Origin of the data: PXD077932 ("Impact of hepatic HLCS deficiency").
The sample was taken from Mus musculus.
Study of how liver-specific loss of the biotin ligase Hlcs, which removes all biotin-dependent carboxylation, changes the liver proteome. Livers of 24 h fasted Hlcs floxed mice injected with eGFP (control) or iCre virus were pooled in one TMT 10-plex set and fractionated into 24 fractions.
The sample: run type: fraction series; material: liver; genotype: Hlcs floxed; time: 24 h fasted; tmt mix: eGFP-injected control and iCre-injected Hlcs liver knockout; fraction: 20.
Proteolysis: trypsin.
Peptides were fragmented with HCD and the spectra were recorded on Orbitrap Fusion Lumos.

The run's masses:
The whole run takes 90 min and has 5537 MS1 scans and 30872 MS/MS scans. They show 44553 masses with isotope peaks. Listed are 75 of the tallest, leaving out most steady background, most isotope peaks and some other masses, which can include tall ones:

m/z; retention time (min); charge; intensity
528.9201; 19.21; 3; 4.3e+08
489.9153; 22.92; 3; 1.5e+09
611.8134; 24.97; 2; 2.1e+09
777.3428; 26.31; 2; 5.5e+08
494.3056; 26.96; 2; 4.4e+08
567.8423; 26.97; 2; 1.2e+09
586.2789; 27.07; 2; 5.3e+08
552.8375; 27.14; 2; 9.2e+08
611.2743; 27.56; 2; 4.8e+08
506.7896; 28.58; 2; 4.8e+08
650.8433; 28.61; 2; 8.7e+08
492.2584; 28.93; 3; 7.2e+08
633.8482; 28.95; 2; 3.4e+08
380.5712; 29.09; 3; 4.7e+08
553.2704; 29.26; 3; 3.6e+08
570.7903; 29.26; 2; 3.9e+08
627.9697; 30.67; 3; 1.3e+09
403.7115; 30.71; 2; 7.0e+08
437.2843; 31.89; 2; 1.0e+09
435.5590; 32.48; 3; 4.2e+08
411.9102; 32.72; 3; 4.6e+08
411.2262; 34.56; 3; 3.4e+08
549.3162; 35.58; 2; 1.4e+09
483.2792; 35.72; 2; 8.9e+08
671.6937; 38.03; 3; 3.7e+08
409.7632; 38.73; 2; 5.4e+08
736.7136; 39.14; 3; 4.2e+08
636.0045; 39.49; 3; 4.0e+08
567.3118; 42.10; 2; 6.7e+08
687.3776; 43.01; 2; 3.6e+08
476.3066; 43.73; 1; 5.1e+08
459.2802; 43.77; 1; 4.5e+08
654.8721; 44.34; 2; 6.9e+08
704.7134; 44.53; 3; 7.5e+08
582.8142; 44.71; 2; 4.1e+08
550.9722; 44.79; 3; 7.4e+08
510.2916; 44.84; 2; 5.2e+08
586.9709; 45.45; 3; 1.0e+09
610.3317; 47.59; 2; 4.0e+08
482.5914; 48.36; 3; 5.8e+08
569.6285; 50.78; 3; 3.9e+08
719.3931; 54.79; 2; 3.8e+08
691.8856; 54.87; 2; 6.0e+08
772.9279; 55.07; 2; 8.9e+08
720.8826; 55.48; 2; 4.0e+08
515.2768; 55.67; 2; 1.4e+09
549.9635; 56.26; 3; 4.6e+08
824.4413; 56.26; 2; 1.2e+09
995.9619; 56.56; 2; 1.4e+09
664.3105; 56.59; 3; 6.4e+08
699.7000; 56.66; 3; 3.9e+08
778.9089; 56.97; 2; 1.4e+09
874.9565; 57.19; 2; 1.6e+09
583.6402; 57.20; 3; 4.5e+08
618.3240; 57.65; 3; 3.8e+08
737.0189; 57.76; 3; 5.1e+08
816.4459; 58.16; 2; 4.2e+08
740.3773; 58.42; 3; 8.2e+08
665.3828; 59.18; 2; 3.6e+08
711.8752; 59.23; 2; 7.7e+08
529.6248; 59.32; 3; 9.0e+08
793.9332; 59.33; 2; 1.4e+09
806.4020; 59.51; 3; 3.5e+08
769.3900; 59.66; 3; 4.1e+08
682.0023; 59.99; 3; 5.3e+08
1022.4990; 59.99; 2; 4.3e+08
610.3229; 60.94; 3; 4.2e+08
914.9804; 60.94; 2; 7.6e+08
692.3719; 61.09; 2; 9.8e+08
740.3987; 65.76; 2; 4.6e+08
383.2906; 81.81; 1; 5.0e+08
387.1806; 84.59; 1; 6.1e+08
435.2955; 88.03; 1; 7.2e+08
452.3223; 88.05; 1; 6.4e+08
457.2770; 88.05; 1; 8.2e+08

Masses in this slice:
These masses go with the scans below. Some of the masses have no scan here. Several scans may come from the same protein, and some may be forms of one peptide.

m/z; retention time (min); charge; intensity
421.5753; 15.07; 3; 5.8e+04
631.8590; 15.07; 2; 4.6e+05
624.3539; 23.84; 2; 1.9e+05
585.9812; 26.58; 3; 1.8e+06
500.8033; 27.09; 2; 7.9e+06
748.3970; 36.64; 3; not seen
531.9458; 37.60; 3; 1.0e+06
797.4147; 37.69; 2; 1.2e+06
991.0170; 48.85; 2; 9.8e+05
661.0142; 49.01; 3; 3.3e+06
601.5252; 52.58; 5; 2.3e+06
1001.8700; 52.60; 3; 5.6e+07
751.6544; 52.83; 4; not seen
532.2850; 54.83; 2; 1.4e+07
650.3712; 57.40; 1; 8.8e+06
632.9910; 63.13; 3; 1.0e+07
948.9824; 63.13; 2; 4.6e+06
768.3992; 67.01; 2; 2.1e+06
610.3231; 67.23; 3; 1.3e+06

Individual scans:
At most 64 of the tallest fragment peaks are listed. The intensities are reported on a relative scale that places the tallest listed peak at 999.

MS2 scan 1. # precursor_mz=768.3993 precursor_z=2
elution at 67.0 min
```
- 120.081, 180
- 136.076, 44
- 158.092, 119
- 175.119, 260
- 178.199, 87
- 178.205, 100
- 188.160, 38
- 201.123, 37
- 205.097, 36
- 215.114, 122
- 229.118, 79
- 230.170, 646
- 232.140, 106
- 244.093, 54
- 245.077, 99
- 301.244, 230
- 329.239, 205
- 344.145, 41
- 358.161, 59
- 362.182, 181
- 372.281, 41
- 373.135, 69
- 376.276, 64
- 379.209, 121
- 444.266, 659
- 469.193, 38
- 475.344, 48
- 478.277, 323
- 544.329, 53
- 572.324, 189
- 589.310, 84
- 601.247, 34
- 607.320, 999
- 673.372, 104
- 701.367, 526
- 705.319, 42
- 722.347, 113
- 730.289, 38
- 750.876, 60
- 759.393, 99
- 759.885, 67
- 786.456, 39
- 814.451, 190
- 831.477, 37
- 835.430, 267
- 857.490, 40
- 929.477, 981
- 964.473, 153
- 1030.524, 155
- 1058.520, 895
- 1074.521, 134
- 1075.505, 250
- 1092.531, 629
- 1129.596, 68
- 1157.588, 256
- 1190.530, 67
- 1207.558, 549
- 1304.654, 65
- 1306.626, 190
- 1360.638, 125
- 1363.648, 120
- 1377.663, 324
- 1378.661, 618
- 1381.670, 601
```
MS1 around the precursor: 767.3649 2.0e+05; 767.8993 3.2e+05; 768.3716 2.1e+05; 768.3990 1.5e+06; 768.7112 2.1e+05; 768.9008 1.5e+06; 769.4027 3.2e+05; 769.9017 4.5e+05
Labelled peaks: [(120.081, "imm F"), (158.092, "y1-NH3"), (175.119, "y1"), (201.123, "internal LD-CO"), (205.097, "internal FG"), (215.114, "y2-NH3"), (229.118, "internal LD"), (230.170, "whole tag"), (232.140, "y2"), (244.093, "internal DQ"), (245.077, "internal DE"), (301.244, "a1"), (329.239, "b1"), (344.145, "internal DEV"), (358.161, "internal ELD"), (362.182, "y3-NH3"), (373.135, "internal DQE"), (379.209, "y3"), (444.266, "b2"), (478.277, "y4"), (544.329, "a3"), (572.324, "b3"), (589.310, "y5-H2O"), (607.320, "y5"), (673.372, "a4"), (701.367, "b4"), (705.319, "y6-NH3"), (722.347, "y6"), (759.393, "p-H2O 2+"), (759.885, "p-NH3 2+"), (786.456, "a5"), (814.451, "b5"), (835.430, "y7"), (929.477, "b6"), (964.473, "y8"), (1030.524, "a7"), (1058.520, "b7"), (1074.521, "y9-H2O"), (1075.505, "y9-NH3"), (1092.531, "y9"), (1129.596, "a8"), (1157.588, "b8"), (1190.530, "y10-NH3"), (1207.558, "y10"), (1304.654, "b9")]
Suggested sequence: [TMT6plex]-VDQELDEVFGR
Reliability: 99%
Protein: Cytochrome P450 4V2 (Cyp4v2, Q9DBW0)

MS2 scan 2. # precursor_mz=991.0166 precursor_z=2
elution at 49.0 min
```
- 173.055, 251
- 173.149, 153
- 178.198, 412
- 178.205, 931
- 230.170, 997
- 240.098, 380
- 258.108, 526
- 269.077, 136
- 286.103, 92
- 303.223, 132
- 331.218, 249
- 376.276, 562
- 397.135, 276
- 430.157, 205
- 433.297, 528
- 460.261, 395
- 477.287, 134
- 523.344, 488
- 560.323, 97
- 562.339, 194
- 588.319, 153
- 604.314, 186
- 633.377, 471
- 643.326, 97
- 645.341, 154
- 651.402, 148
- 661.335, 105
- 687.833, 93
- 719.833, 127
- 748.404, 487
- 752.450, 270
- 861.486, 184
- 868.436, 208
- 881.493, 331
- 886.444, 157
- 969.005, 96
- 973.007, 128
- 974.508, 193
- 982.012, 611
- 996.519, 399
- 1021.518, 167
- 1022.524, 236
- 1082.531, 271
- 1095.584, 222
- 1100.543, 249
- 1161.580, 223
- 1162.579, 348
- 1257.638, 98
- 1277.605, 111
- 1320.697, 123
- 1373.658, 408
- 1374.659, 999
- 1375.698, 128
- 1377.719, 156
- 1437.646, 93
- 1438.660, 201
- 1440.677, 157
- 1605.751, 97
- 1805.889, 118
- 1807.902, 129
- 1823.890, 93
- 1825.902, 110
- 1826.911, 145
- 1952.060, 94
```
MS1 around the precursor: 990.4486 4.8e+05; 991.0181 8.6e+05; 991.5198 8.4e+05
Labelled peaks: none made
Suggested sequence: no reliable match

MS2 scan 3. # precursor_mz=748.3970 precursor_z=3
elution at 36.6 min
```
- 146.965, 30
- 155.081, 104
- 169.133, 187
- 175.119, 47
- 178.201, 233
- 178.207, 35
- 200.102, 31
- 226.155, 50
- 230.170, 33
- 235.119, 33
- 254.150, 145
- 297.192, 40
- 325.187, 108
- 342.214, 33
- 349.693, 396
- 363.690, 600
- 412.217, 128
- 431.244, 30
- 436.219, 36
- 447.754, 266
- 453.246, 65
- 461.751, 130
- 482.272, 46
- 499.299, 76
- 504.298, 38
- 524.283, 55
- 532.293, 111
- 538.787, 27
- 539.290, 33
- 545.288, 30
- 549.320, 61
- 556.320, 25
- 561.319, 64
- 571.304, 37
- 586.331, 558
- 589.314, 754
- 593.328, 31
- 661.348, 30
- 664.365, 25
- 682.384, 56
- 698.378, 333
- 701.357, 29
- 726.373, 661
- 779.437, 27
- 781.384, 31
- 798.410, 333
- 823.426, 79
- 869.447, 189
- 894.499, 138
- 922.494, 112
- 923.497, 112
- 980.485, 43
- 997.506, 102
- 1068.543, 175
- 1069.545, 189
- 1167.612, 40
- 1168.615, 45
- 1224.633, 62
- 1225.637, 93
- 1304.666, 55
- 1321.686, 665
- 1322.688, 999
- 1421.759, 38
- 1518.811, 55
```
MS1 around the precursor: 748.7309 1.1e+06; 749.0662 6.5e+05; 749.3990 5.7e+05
Labelled peaks: [(155.081, "internal PG"), (175.119, "y1"), (200.102, "internal AQ"), (230.170, "whole tag"), (235.119, "internal HP"), (254.150, "internal VPG"), (325.187, "internal PGVA"), (363.690, "b6 2+"), (412.217, "b7 2+"), (431.244, "b3"), (453.246, "internal PGVAQ"), (461.751, "b8 2+"), (482.272, "y5-NH3"), (499.299, "y5"), (504.298, "a4"), (524.283, "internal PGVAQA"), (532.293, "b4"), (538.787, "b10 2+"), (539.290, "b10 2+ 13C"), (561.319, "a5"), (571.304, "b5-H2O"), (586.331, "y6"), (589.314, "b5"), (661.348, "y14 2+"), (698.378, "a6"), (701.357, "y7"), (726.373, "b6"), (781.384, "y8-NH3"), (798.410, "y8"), (823.426, "b7"), (869.447, "y9"), (894.499, "a8"), (922.494, "b8"), (923.497, "b8 13C"), (980.485, "y10-NH3"), (997.506, "y10"), (1068.543, "y11"), (1069.545, "y11 13C"), (1167.612, "y12"), (1168.615, "y12 13C"), (1224.633, "y13"), (1225.637, "y13 13C"), (1304.666, "y14-NH3"), (1321.686, "y14"), (1322.688, "y14 13C")]
Suggested sequence: [TMT6plex]-GSGTGHPVPGVAQAPDSPAGVR
Reliability: 99%
Protein: Beta-1-syntrophin (Sntb1, Q99L88)

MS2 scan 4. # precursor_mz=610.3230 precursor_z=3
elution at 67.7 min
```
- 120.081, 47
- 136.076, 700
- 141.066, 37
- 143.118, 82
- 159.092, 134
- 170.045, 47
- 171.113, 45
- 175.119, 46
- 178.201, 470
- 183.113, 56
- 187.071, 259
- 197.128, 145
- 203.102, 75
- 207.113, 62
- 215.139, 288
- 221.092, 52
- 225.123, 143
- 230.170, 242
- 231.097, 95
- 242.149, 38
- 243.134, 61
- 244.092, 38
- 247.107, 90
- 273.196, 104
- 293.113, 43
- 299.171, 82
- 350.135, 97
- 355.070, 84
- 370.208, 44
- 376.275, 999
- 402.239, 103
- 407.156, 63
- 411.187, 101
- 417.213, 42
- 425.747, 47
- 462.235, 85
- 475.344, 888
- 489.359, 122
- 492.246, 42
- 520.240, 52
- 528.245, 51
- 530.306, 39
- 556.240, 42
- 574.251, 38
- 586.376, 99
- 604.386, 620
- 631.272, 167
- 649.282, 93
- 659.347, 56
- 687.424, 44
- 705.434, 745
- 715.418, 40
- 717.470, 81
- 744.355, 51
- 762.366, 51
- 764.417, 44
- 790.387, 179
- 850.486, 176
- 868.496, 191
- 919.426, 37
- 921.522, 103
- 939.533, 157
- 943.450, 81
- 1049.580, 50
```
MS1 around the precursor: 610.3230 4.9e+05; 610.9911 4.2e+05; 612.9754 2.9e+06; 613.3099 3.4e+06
Labelled peaks: [(136.076, "imm Y"), (143.118, "internal LG-CO"), (171.113, "internal LG"), (187.071, "internal GE"), (203.102, "internal TE-CO"), (215.139, "a2"), (221.092, "internal YG"), (225.123, "b2-H2O"), (230.170, "whole tag"), (231.097, "internal TE"), (242.149, "internal LQ"), (243.134, "b2"), (293.113, "internal EY"), (299.171, "internal GLQ"), (350.135, "internal GEY"), (370.208, "internal GLQA"), (376.275, "y1"), (407.156, "internal GEYG"), (411.187, "b4-H2O"), (425.747, "y5-H2O 2+"), (462.235, "internal YGLQ"), (475.344, "y2"), (574.251, "b5-H2O"), (586.376, "y3-H2O"), (604.386, "y3"), (631.272, "b6-H2O"), (649.282, "b6"), (687.424, "y4-H2O"), (705.434, "y4"), (744.355, "b7-H2O"), (762.366, "b7"), (850.486, "y5-H2O"), (868.496, "y5"), (921.522, "y6-H2O"), (939.533, "y6"), (943.450, "b9-H2O"), (1049.580, "y7-H2O")]
Suggested sequence: ELGEYGLQAYTEVK[TMT6plex]
Reliability: 99%
Protein: Aldehyde dehydrogenase, mitochondrial (Aldh2, P47738)

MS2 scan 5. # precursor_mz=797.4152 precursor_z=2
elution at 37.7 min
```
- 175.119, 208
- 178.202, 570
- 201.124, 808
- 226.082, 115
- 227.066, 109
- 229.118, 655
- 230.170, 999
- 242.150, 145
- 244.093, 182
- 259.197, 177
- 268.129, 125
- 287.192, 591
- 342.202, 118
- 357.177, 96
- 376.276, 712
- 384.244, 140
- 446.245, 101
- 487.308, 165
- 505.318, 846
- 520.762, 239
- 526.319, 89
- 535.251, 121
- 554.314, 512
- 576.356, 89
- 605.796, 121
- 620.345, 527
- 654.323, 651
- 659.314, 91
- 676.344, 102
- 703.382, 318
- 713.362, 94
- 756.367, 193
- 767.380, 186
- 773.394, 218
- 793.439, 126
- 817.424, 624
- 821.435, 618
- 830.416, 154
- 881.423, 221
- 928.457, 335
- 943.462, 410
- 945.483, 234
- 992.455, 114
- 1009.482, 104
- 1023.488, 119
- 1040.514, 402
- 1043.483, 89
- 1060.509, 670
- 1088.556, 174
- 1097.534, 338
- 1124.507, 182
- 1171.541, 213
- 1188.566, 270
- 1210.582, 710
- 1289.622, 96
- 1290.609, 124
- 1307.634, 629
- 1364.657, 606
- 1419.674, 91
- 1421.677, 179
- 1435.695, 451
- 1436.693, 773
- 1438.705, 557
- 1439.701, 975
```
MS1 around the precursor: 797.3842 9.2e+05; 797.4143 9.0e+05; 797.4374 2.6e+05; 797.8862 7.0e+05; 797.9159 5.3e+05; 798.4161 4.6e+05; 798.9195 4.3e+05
Labelled peaks: [(175.119, "y1"), (230.170, "whole tag"), (259.197, "a1"), (268.129, "internal PP[Oxidation]G"), (287.192, "b1"), (384.244, "b2"), (520.762, "y10 2+"), (526.319, "a4"), (535.251, "internal PP[Oxidation]GPP[Oxidation]G"), (554.314, "b4"), (605.796, "y12 2+"), (654.323, "y13 2+"), (659.314, "y6-NH3"), (676.344, "y6"), (756.367, "y7-NH3"), (773.394, "y7"), (793.439, "a7"), (821.435, "b7"), (830.416, "y8"), (943.462, "y9"), (1023.488, "y10-NH3"), (1040.514, "y10"), (1088.556, "b10"), (1097.534, "y11"), (1210.582, "y12"), (1289.622, "y13-H2O"), (1290.609, "y13-NH3"), (1307.634, "y13")]
Suggested sequence: [TMT6plex]-GPP[Oxidation]GPP[Oxidation]GPP[Oxidation]GPSFR
Reliability: 75%
Protein: Collagen alpha-1(XVIII) chain (Col18a1, P39061), if the peptide is right

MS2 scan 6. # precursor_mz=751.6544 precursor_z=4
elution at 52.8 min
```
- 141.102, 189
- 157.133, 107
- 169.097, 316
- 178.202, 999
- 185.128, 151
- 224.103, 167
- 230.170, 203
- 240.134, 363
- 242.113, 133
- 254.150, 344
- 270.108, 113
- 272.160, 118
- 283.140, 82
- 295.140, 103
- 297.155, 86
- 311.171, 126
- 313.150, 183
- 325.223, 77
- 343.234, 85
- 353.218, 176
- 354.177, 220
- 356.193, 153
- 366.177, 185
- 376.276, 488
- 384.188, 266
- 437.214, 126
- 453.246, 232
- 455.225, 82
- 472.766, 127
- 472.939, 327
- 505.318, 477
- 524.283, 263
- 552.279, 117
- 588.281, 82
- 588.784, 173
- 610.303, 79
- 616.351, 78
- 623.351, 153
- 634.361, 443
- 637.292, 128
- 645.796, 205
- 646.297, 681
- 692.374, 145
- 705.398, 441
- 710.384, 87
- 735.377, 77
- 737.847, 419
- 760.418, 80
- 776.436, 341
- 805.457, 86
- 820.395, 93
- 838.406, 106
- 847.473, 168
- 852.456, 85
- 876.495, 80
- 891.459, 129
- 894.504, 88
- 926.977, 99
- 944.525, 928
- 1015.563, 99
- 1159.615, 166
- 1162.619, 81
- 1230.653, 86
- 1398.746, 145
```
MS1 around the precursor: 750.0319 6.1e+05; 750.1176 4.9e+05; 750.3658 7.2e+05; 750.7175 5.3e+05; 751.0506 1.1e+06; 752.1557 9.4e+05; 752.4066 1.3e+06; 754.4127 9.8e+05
Labelled peaks: [(141.102, "internal PA-CO"), (157.133, "a2"), (169.097, "internal PA"), (185.128, "b2"), (224.103, "internal PGS-H2O"), (230.170, "whole tag"), (240.134, "internal AAP"), (242.113, "internal PGS"), (254.150, "b3-H2O"), (272.160, "b3"), (283.140, "internal PAGG"), (297.155, "internal AAPG"), (311.171, "internal AAPA"), (313.150, "internal APGS"), (353.218, "b4-H2O"), (354.177, "internal PAGGA"), (376.276, "y1"), (384.188, "internal PGSAA"), (453.246, "internal PAGGAV"), (455.225, "internal PAAGSA"), (472.766, "y7 2+"), (505.318, "y2"), (616.351, "y3-H2O"), (634.361, "y3"), (705.398, "y4"), (776.436, "y5"), (805.457, "b10-H2O"), (847.473, "y6"), (876.495, "b11-H2O"), (891.459, "y18 2+"), (894.504, "b11"), (926.977, "y19 2+"), (944.525, "y7"), (1015.563, "y8"), (1159.615, "y10"), (1230.653, "y11"), (1398.746, "y13")]
Suggested sequence: LASVPAGGAVAVSAAPGSAAPAAGSAPAAAEEK[TMT6plex]
Reliability: 99%
Protein: Large ribosomal subunit protein P2 (Rplp2, P99027)

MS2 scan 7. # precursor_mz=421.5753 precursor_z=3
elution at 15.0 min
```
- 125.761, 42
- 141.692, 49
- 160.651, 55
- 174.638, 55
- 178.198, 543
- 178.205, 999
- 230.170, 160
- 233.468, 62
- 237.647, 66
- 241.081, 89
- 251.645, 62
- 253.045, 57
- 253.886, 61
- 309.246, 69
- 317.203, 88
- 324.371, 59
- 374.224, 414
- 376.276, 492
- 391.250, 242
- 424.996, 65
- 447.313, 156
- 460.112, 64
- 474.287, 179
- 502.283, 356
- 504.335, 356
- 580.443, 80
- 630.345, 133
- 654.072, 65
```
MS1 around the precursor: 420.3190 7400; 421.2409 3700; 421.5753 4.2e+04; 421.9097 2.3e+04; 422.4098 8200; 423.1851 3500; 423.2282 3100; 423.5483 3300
Labelled peaks: [(230.170, "whole tag"), (317.203, "b1"), (374.224, "b2"), (376.276, "y1"), (447.313, "y2"), (474.287, "a3"), (502.283, "b3"), (504.335, "y3"), (630.345, "b4")]
Suggested sequence: [TMT6plex]-SGQQEGAK[TMT6plex]
Reliability: 99%
Protein: Aldehyde dehydrogenase, mitochondrial (Aldh2, P47738)

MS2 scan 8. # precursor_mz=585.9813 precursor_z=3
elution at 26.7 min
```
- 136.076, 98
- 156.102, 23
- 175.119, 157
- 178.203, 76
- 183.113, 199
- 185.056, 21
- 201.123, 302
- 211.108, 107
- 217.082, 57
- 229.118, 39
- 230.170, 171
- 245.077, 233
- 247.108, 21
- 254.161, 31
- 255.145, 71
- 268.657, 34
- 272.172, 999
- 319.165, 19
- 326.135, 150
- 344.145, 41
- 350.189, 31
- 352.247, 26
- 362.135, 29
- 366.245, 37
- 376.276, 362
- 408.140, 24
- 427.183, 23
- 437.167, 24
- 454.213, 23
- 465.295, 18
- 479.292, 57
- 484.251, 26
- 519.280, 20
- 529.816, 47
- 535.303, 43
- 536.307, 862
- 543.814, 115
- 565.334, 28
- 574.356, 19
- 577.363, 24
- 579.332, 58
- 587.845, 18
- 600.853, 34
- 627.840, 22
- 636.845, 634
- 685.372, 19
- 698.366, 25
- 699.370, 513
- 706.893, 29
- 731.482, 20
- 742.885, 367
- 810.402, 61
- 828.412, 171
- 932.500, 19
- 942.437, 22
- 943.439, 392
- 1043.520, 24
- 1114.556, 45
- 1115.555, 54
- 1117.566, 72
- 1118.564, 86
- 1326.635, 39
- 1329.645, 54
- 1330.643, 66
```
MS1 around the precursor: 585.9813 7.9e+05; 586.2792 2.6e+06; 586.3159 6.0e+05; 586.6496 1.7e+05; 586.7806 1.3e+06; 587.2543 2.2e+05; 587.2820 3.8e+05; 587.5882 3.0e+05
Labelled peaks: [(175.119, "y1"), (230.170, "whole tag"), (254.161, "y2-H2O"), (255.145, "y2-NH3"), (272.172, "y2"), (366.245, "b3 2+"), (427.183, "internal PEEA"), (479.292, "b5 2+"), (484.251, "y4"), (535.303, "b6-NH3 2+"), (543.814, "b6 2+"), (579.332, "b7 2+"), (627.840, "b8-H2O 2+"), (636.845, "b8 2+"), (685.372, "b9 2+"), (731.482, "b3"), (742.885, "b10 2+")]
Suggested sequence: [TMT6plex]-SGK[TMT6plex]PEEADPDPR
Reliability: 99%
Protein: Replication termination factor 2 (Rtf2, Q99K95)

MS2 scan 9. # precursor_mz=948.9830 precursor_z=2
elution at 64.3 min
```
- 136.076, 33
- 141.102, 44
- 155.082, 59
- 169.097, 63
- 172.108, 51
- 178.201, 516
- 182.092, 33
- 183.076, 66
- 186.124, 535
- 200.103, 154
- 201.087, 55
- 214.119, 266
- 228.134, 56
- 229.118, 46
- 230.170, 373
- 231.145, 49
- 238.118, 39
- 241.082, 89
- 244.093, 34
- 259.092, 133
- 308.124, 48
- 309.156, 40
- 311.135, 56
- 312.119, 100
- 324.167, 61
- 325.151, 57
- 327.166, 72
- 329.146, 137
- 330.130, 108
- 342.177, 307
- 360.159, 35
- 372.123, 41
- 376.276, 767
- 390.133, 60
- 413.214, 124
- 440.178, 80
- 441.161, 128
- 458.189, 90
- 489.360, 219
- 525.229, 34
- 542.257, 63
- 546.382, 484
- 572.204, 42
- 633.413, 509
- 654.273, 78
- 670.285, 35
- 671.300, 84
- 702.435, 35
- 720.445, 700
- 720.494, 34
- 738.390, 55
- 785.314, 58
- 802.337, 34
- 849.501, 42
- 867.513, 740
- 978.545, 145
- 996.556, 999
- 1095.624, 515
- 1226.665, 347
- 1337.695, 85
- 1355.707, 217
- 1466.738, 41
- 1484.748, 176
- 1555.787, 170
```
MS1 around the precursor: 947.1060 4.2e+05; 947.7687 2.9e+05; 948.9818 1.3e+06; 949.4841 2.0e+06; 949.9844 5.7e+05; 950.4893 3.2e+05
Labelled peaks: [(172.108, "internal QA-CO"), (183.076, "internal AE-H2O"), (186.124, "a2"), (200.103, "internal QA"), (201.087, "internal AE"), (214.119, "b2"), (228.134, "internal VQ"), (229.118, "internal VE"), (230.170, "whole tag"), (241.082, "internal EE-H2O"), (259.092, "internal EE"), (311.135, "internal QAE-H2O"), (312.119, "internal AEE-H2O"), (324.167, "b3-H2O"), (325.151, "b3-NH3"), (329.146, "internal QAE"), (330.130, "internal AEE"), (342.177, "b3"), (360.159, "internal EMV"), (372.123, "internal EEM-H2O"), (376.276, "y1"), (390.133, "internal EEM"), (413.214, "b4"), (458.189, "internal QAEE"), (489.360, "y2"), (525.229, "b5-NH3"), (542.257, "b5"), (546.382, "y3"), (633.413, "y4"), (654.273, "b6-NH3"), (671.300, "b6"), (702.435, "y5-H2O"), (720.445, "y5"), (785.314, "b7-NH3"), (802.337, "b7"), (849.501, "y6-H2O"), (867.513, "y6"), (978.545, "y7-H2O"), (996.556, "y7"), (1095.624, "y8"), (1226.665, "y9"), (1337.695, "y10-H2O"), (1355.707, "y10"), (1466.738, "y11-H2O"), (1484.748, "y11"), (1555.787, "y12")]
Suggested sequence: NVQAEEMVEFSSGLK[TMT6plex]
Reliability: 99%
Protein: ATP synthase F(1) complex subunit alpha, mitochondrial (Atp5f1a, Q03265)

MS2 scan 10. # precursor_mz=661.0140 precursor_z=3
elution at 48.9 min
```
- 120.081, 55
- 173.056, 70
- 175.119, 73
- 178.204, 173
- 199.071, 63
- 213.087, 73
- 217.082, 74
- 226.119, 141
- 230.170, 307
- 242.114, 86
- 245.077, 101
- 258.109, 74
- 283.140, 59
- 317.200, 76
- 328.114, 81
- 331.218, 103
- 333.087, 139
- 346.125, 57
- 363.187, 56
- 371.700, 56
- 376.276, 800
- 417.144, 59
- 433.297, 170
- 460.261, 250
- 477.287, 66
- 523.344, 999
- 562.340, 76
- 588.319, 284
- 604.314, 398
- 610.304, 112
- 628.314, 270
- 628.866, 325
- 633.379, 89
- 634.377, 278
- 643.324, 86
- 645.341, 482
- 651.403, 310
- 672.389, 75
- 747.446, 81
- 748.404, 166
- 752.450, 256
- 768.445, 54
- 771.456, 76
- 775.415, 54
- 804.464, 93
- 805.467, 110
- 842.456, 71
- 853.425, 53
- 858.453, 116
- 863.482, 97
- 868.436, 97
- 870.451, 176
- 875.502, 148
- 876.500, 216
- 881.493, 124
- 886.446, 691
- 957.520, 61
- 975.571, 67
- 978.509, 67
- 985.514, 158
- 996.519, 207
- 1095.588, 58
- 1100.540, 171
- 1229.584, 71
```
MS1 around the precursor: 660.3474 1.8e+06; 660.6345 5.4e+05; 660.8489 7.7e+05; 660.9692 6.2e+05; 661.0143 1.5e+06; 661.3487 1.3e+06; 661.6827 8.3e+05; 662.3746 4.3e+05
Labelled peaks: [(120.081, "imm F"), (217.082, "internal DE-CO"), (230.170, "whole tag"), (242.114, "internal P[Oxidation]Q"), (245.077, "internal DE"), (258.109, "internal EQ"), (328.114, "internal DET-H2O"), (331.218, "b1"), (346.125, "internal DET"), (376.276, "y1"), (460.261, "b2"), (523.344, "y2"), (588.319, "b3"), (628.314, "b4-NH3"), (634.377, "y3-NH3"), (645.341, "b4"), (651.403, "y3"), (752.450, "y4"), (858.453, "a6"), (863.482, "y5-H2O"), (868.436, "b6-H2O"), (881.493, "y5"), (886.446, "b6"), (957.520, "a7"), (978.509, "y6-H2O"), (985.514, "b7"), (996.519, "y6"), (1095.588, "y7"), (1100.540, "b8"), (1229.584, "b9")]
Suggested sequence: [TMT6plex]-TEQGP[Oxidation]QVDETQFK[TMT6plex]
Reliability: 65%
Protein: Aldehyde dehydrogenase, mitochondrial (Aldh2, P47738), if the peptide is right

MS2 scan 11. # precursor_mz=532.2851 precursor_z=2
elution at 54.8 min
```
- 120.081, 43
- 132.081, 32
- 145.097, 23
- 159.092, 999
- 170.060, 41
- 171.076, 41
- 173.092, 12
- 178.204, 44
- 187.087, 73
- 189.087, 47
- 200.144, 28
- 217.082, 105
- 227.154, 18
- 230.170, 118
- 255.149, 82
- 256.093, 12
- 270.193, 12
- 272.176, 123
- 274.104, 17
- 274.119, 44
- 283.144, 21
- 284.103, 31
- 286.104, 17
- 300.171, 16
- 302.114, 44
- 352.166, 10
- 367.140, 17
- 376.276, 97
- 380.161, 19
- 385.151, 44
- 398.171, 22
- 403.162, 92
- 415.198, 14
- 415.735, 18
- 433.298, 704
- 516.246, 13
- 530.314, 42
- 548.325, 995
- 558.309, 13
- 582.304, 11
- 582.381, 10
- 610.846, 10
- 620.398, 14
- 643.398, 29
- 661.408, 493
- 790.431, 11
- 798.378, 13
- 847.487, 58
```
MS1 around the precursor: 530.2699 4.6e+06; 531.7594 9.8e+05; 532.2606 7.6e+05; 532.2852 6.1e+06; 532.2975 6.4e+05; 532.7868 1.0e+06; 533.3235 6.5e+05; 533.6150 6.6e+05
Labelled peaks: [(230.170, "whole tag"), (376.276, "y1"), (385.151, "b3-H2O"), (403.162, "b3"), (433.298, "y2"), (516.246, "b4"), (530.314, "y3-H2O"), (548.325, "y3"), (643.398, "y4-H2O"), (661.408, "y4")]
Suggested sequence: [Acetyl]-M[Oxidation]VNIDGK[TMT6plex]
Reliability: 80%
Protein: Ras-related protein Rab-2B (Rab2b, P59279), if the peptide is right

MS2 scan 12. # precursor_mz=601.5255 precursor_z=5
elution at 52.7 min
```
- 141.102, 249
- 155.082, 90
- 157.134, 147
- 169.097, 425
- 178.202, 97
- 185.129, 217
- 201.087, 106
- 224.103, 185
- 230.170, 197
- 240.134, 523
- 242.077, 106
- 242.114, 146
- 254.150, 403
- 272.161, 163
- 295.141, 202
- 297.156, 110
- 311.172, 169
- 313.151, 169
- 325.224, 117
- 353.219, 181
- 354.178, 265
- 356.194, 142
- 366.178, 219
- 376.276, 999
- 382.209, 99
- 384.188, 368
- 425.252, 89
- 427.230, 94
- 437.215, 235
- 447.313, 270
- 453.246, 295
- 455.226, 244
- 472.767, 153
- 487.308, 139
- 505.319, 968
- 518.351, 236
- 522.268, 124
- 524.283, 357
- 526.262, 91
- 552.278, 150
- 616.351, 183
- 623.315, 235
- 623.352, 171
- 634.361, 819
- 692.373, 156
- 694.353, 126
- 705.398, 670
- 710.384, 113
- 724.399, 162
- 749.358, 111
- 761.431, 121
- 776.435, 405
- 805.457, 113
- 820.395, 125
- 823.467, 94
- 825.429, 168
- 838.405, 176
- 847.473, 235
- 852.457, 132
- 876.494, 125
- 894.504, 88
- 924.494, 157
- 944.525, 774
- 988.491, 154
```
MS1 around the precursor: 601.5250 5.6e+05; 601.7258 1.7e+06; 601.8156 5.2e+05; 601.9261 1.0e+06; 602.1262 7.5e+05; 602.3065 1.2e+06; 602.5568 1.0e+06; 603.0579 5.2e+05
Same neutral mass as scan 6, in a different charge state and at about the same time. Shared peaks include that scan's y1, y2, y3, y4, y5, y6, y7 and y7 2+.
Labelled peaks: [(141.102, "internal PA-CO"), (155.082, "internal PG"), (157.134, "a2"), (169.097, "internal PA"), (185.129, "b2"), (201.087, "internal AE"), (224.103, "internal PGS-H2O"), (230.170, "whole tag"), (240.134, "internal AAP"), (242.114, "internal PGS"), (254.150, "b3-H2O"), (272.161, "b3"), (297.156, "internal AAPG"), (311.172, "internal AAPA"), (313.151, "internal APGS"), (353.219, "b4-H2O"), (354.178, "internal PAGGA"), (376.276, "y1"), (384.188, "internal PGSAA"), (453.246, "internal PAGGAV"), (455.226, "internal PAAGSA"), (472.767, "y7 2+"), (487.308, "y2-H2O"), (505.319, "y2"), (616.351, "y3-H2O"), (634.361, "y3"), (705.398, "y4"), (724.399, "b9"), (776.435, "y5"), (805.457, "b10-H2O"), (823.467, "b10"), (847.473, "y6"), (876.494, "b11-H2O"), (894.504, "b11"), (944.525, "y7")]
Suggested sequence: LASVPAGGAVAVSAAPGSAAPAAGSAPAAAEEK[TMT6plex]
Reliability: 90%
Protein: Large ribosomal subunit protein P2 (Rplp2, P99027)

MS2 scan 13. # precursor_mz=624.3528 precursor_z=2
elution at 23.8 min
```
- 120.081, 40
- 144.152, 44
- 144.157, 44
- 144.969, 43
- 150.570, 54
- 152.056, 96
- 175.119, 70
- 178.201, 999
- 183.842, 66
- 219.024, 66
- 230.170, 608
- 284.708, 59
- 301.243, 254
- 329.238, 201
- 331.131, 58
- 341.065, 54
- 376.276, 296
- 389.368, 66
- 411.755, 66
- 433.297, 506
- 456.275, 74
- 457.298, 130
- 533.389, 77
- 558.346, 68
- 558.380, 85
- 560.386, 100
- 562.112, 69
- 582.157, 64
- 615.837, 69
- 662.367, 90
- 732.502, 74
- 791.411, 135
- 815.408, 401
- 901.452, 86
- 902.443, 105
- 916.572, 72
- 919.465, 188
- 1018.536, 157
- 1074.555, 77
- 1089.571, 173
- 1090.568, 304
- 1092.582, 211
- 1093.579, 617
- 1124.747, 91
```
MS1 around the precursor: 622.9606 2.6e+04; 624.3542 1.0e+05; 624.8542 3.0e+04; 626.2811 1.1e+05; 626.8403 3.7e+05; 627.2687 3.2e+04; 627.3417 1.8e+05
Labelled peaks: [(230.170, "whole tag"), (301.243, "a1"), (329.238, "b1"), (376.276, "y1"), (433.297, "y2"), (457.298, "b2"), (558.346, "a3"), (615.837, "p-NH3 2+"), (662.367, "y4"), (791.411, "y5"), (815.408, "b5"), (901.452, "y6-H2O"), (902.443, "y6-NH3"), (919.465, "y6")]
Suggested sequence: [TMT6plex]-VQENDGK[TMT6plex]
Reliability: 98%
Protein: Tyrosine-protein kinase Fer (Fer, P70451)

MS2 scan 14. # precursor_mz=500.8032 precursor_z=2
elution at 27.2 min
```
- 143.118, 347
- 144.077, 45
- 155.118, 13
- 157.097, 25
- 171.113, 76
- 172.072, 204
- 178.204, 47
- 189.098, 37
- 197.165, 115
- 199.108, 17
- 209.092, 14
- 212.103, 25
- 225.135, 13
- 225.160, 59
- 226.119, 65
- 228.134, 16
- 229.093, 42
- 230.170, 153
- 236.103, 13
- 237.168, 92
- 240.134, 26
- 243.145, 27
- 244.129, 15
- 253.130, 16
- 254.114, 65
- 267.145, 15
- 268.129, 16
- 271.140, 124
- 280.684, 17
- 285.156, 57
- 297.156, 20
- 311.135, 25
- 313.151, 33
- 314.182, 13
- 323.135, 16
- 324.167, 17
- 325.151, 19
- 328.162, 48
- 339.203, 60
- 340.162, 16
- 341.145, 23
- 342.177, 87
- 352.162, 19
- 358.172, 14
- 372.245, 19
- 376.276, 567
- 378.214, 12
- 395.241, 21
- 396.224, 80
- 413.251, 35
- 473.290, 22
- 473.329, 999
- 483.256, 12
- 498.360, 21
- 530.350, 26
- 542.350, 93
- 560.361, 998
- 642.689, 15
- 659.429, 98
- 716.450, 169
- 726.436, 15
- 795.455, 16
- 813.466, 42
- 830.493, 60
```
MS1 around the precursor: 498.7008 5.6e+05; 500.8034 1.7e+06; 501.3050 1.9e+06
Labelled peaks: [(143.118, "a2"), (144.077, "internal NG-CO"), (157.097, "internal GV"), (171.113, "b2"), (172.072, "internal NG"), (226.119, "internal GVS-H2O"), (228.134, "internal IN"), (230.170, "whole tag"), (244.129, "internal GVS"), (267.145, "b3-H2O"), (268.129, "b3-NH3"), (271.140, "internal NGV"), (285.156, "b3"), (314.182, "a4"), (324.167, "b4-H2O"), (325.151, "b4-NH3"), (342.177, "b4"), (358.172, "internal NGVS"), (376.276, "y1"), (473.329, "y2"), (542.350, "y3-H2O"), (560.361, "y3"), (659.429, "y4"), (716.450, "y5"), (813.466, "y6-NH3"), (830.493, "y6")]
Suggested sequence: GINGVSPK[TMT6plex]
Reliability: 99%
Protein: Large ribosomal subunit protein uL30 (Rpl7, P14148)

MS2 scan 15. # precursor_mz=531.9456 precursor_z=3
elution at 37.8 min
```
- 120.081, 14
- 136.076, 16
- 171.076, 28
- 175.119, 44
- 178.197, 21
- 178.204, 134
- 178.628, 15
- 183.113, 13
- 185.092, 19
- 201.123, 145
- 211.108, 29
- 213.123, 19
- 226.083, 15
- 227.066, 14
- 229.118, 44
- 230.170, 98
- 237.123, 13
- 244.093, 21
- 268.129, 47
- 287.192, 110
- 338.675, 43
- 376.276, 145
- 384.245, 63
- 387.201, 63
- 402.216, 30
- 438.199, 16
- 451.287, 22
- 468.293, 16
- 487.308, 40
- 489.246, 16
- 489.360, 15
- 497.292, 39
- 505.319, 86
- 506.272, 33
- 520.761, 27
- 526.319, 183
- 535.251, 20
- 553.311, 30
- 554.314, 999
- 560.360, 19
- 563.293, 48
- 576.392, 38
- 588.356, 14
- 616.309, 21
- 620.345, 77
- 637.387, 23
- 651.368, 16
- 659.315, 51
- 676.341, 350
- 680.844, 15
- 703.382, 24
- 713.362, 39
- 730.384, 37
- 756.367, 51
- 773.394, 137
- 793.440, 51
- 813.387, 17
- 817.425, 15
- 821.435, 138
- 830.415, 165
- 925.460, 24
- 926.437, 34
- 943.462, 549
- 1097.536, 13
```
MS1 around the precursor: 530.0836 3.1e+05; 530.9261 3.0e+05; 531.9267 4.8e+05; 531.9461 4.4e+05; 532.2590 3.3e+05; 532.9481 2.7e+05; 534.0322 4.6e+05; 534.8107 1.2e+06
Labelled peaks: [(120.081, "imm F"), (171.076, "internal P[Oxidation]G"), (175.119, "y1"), (183.113, "internal PP[Oxidation]-CO"), (185.092, "internal PS"), (211.108, "internal PP[Oxidation]"), (230.170, "whole tag"), (268.129, "internal PP[Oxidation]G"), (287.192, "b1"), (338.675, "y6 2+"), (384.245, "b2"), (387.201, "y7 2+"), (438.199, "internal P[Oxidation]GPP[Oxidation]G"), (489.246, "y4-NH3"), (497.292, "b3"), (506.272, "y4"), (520.761, "y10 2+"), (526.319, "a4"), (535.251, "internal PP[Oxidation]GPP[Oxidation]G"), (554.314, "b4"), (563.293, "y5"), (651.368, "b5"), (659.315, "y6-NH3"), (676.341, "y6"), (756.367, "y7-NH3"), (773.394, "y7"), (793.440, "a7"), (813.387, "y8-NH3"), (821.435, "b7"), (830.415, "y8"), (925.460, "y9-H2O"), (926.437, "y9-NH3"), (943.462, "y9"), (1097.536, "y11")]
Suggested sequence: [TMT6plex]-GPP[Oxidation]GPP[Oxidation]GPP[Oxidation]GPSFR
Reliability: 75%
Protein: Collagen alpha-1(XVIII) chain (Col18a1, P39061), if the peptide is right

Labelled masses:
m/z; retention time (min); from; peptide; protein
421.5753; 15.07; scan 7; [TMT6plex]-SGQQEGAK[TMT6plex]; Aldh2
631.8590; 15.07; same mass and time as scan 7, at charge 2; [TMT6plex]-SGQQEGAK[TMT6plex]; Aldh2
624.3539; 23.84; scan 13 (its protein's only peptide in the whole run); [TMT6plex]-VQENDGK[TMT6plex]; Fer (rests on one peptide)
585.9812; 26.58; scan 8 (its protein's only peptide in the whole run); [TMT6plex]-SGK[TMT6plex]PEEADPDPR; Rtf2 (rests on one peptide)
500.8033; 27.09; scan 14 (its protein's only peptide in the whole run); GINGVSPK[TMT6plex]; Rpl7 (rests on one peptide)
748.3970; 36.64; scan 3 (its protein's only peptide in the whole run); [TMT6plex]-GSGTGHPVPGVAQAPDSPAGVR; Sntb1 (rests on one peptide)
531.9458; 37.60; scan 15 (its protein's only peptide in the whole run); [TMT6plex]-GPP[Oxidation]GPP[Oxidation]GPP[Oxidation]GPSFR (uncertain); Col18a1, if the peptide is right (rests on one peptide)
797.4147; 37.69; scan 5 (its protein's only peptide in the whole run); [TMT6plex]-GPP[Oxidation]GPP[Oxidation]GPP[Oxidation]GPSFR (uncertain); Col18a1, if the peptide is right (rests on one peptide)
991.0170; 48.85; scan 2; no label; -
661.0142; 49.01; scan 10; [TMT6plex]-TEQGP[Oxidation]QVDETQFK[TMT6plex] (uncertain); Aldh2, if the peptide is right
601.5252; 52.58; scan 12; LASVPAGGAVAVSAAPGSAAPAAGSAPAAAEEK[TMT6plex]; Rplp2
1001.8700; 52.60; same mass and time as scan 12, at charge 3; LASVPAGGAVAVSAAPGSAAPAAGSAPAAAEEK[TMT6plex]; Rplp2
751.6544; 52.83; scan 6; LASVPAGGAVAVSAAPGSAAPAAGSAPAAAEEK[TMT6plex]; Rplp2
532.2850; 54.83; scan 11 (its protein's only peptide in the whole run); [Acetyl]-M[Oxidation]VNIDGK[TMT6plex] (uncertain); Rab2b, if the peptide is right (rests on one peptide)
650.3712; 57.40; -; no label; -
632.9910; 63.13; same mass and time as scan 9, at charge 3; NVQAEEMVEFSSGLK[TMT6plex]; Atp5f1a
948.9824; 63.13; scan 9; NVQAEEMVEFSSGLK[TMT6plex]; Atp5f1a
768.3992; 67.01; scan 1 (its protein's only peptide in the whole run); [TMT6plex]-VDQELDEVFGR; Cyp4v2 (rests on one peptide)
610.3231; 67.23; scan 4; ELGEYGLQAYTEVK[TMT6plex]; Aldh2

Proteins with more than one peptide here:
- Scans 4 and 7: 2 peptides of Aldehyde dehydrogenase, mitochondrial (Aldh2, P47738). These scans cover residues 378-385 and 495-508 of its 519 residues. Scan 10 may belong here too.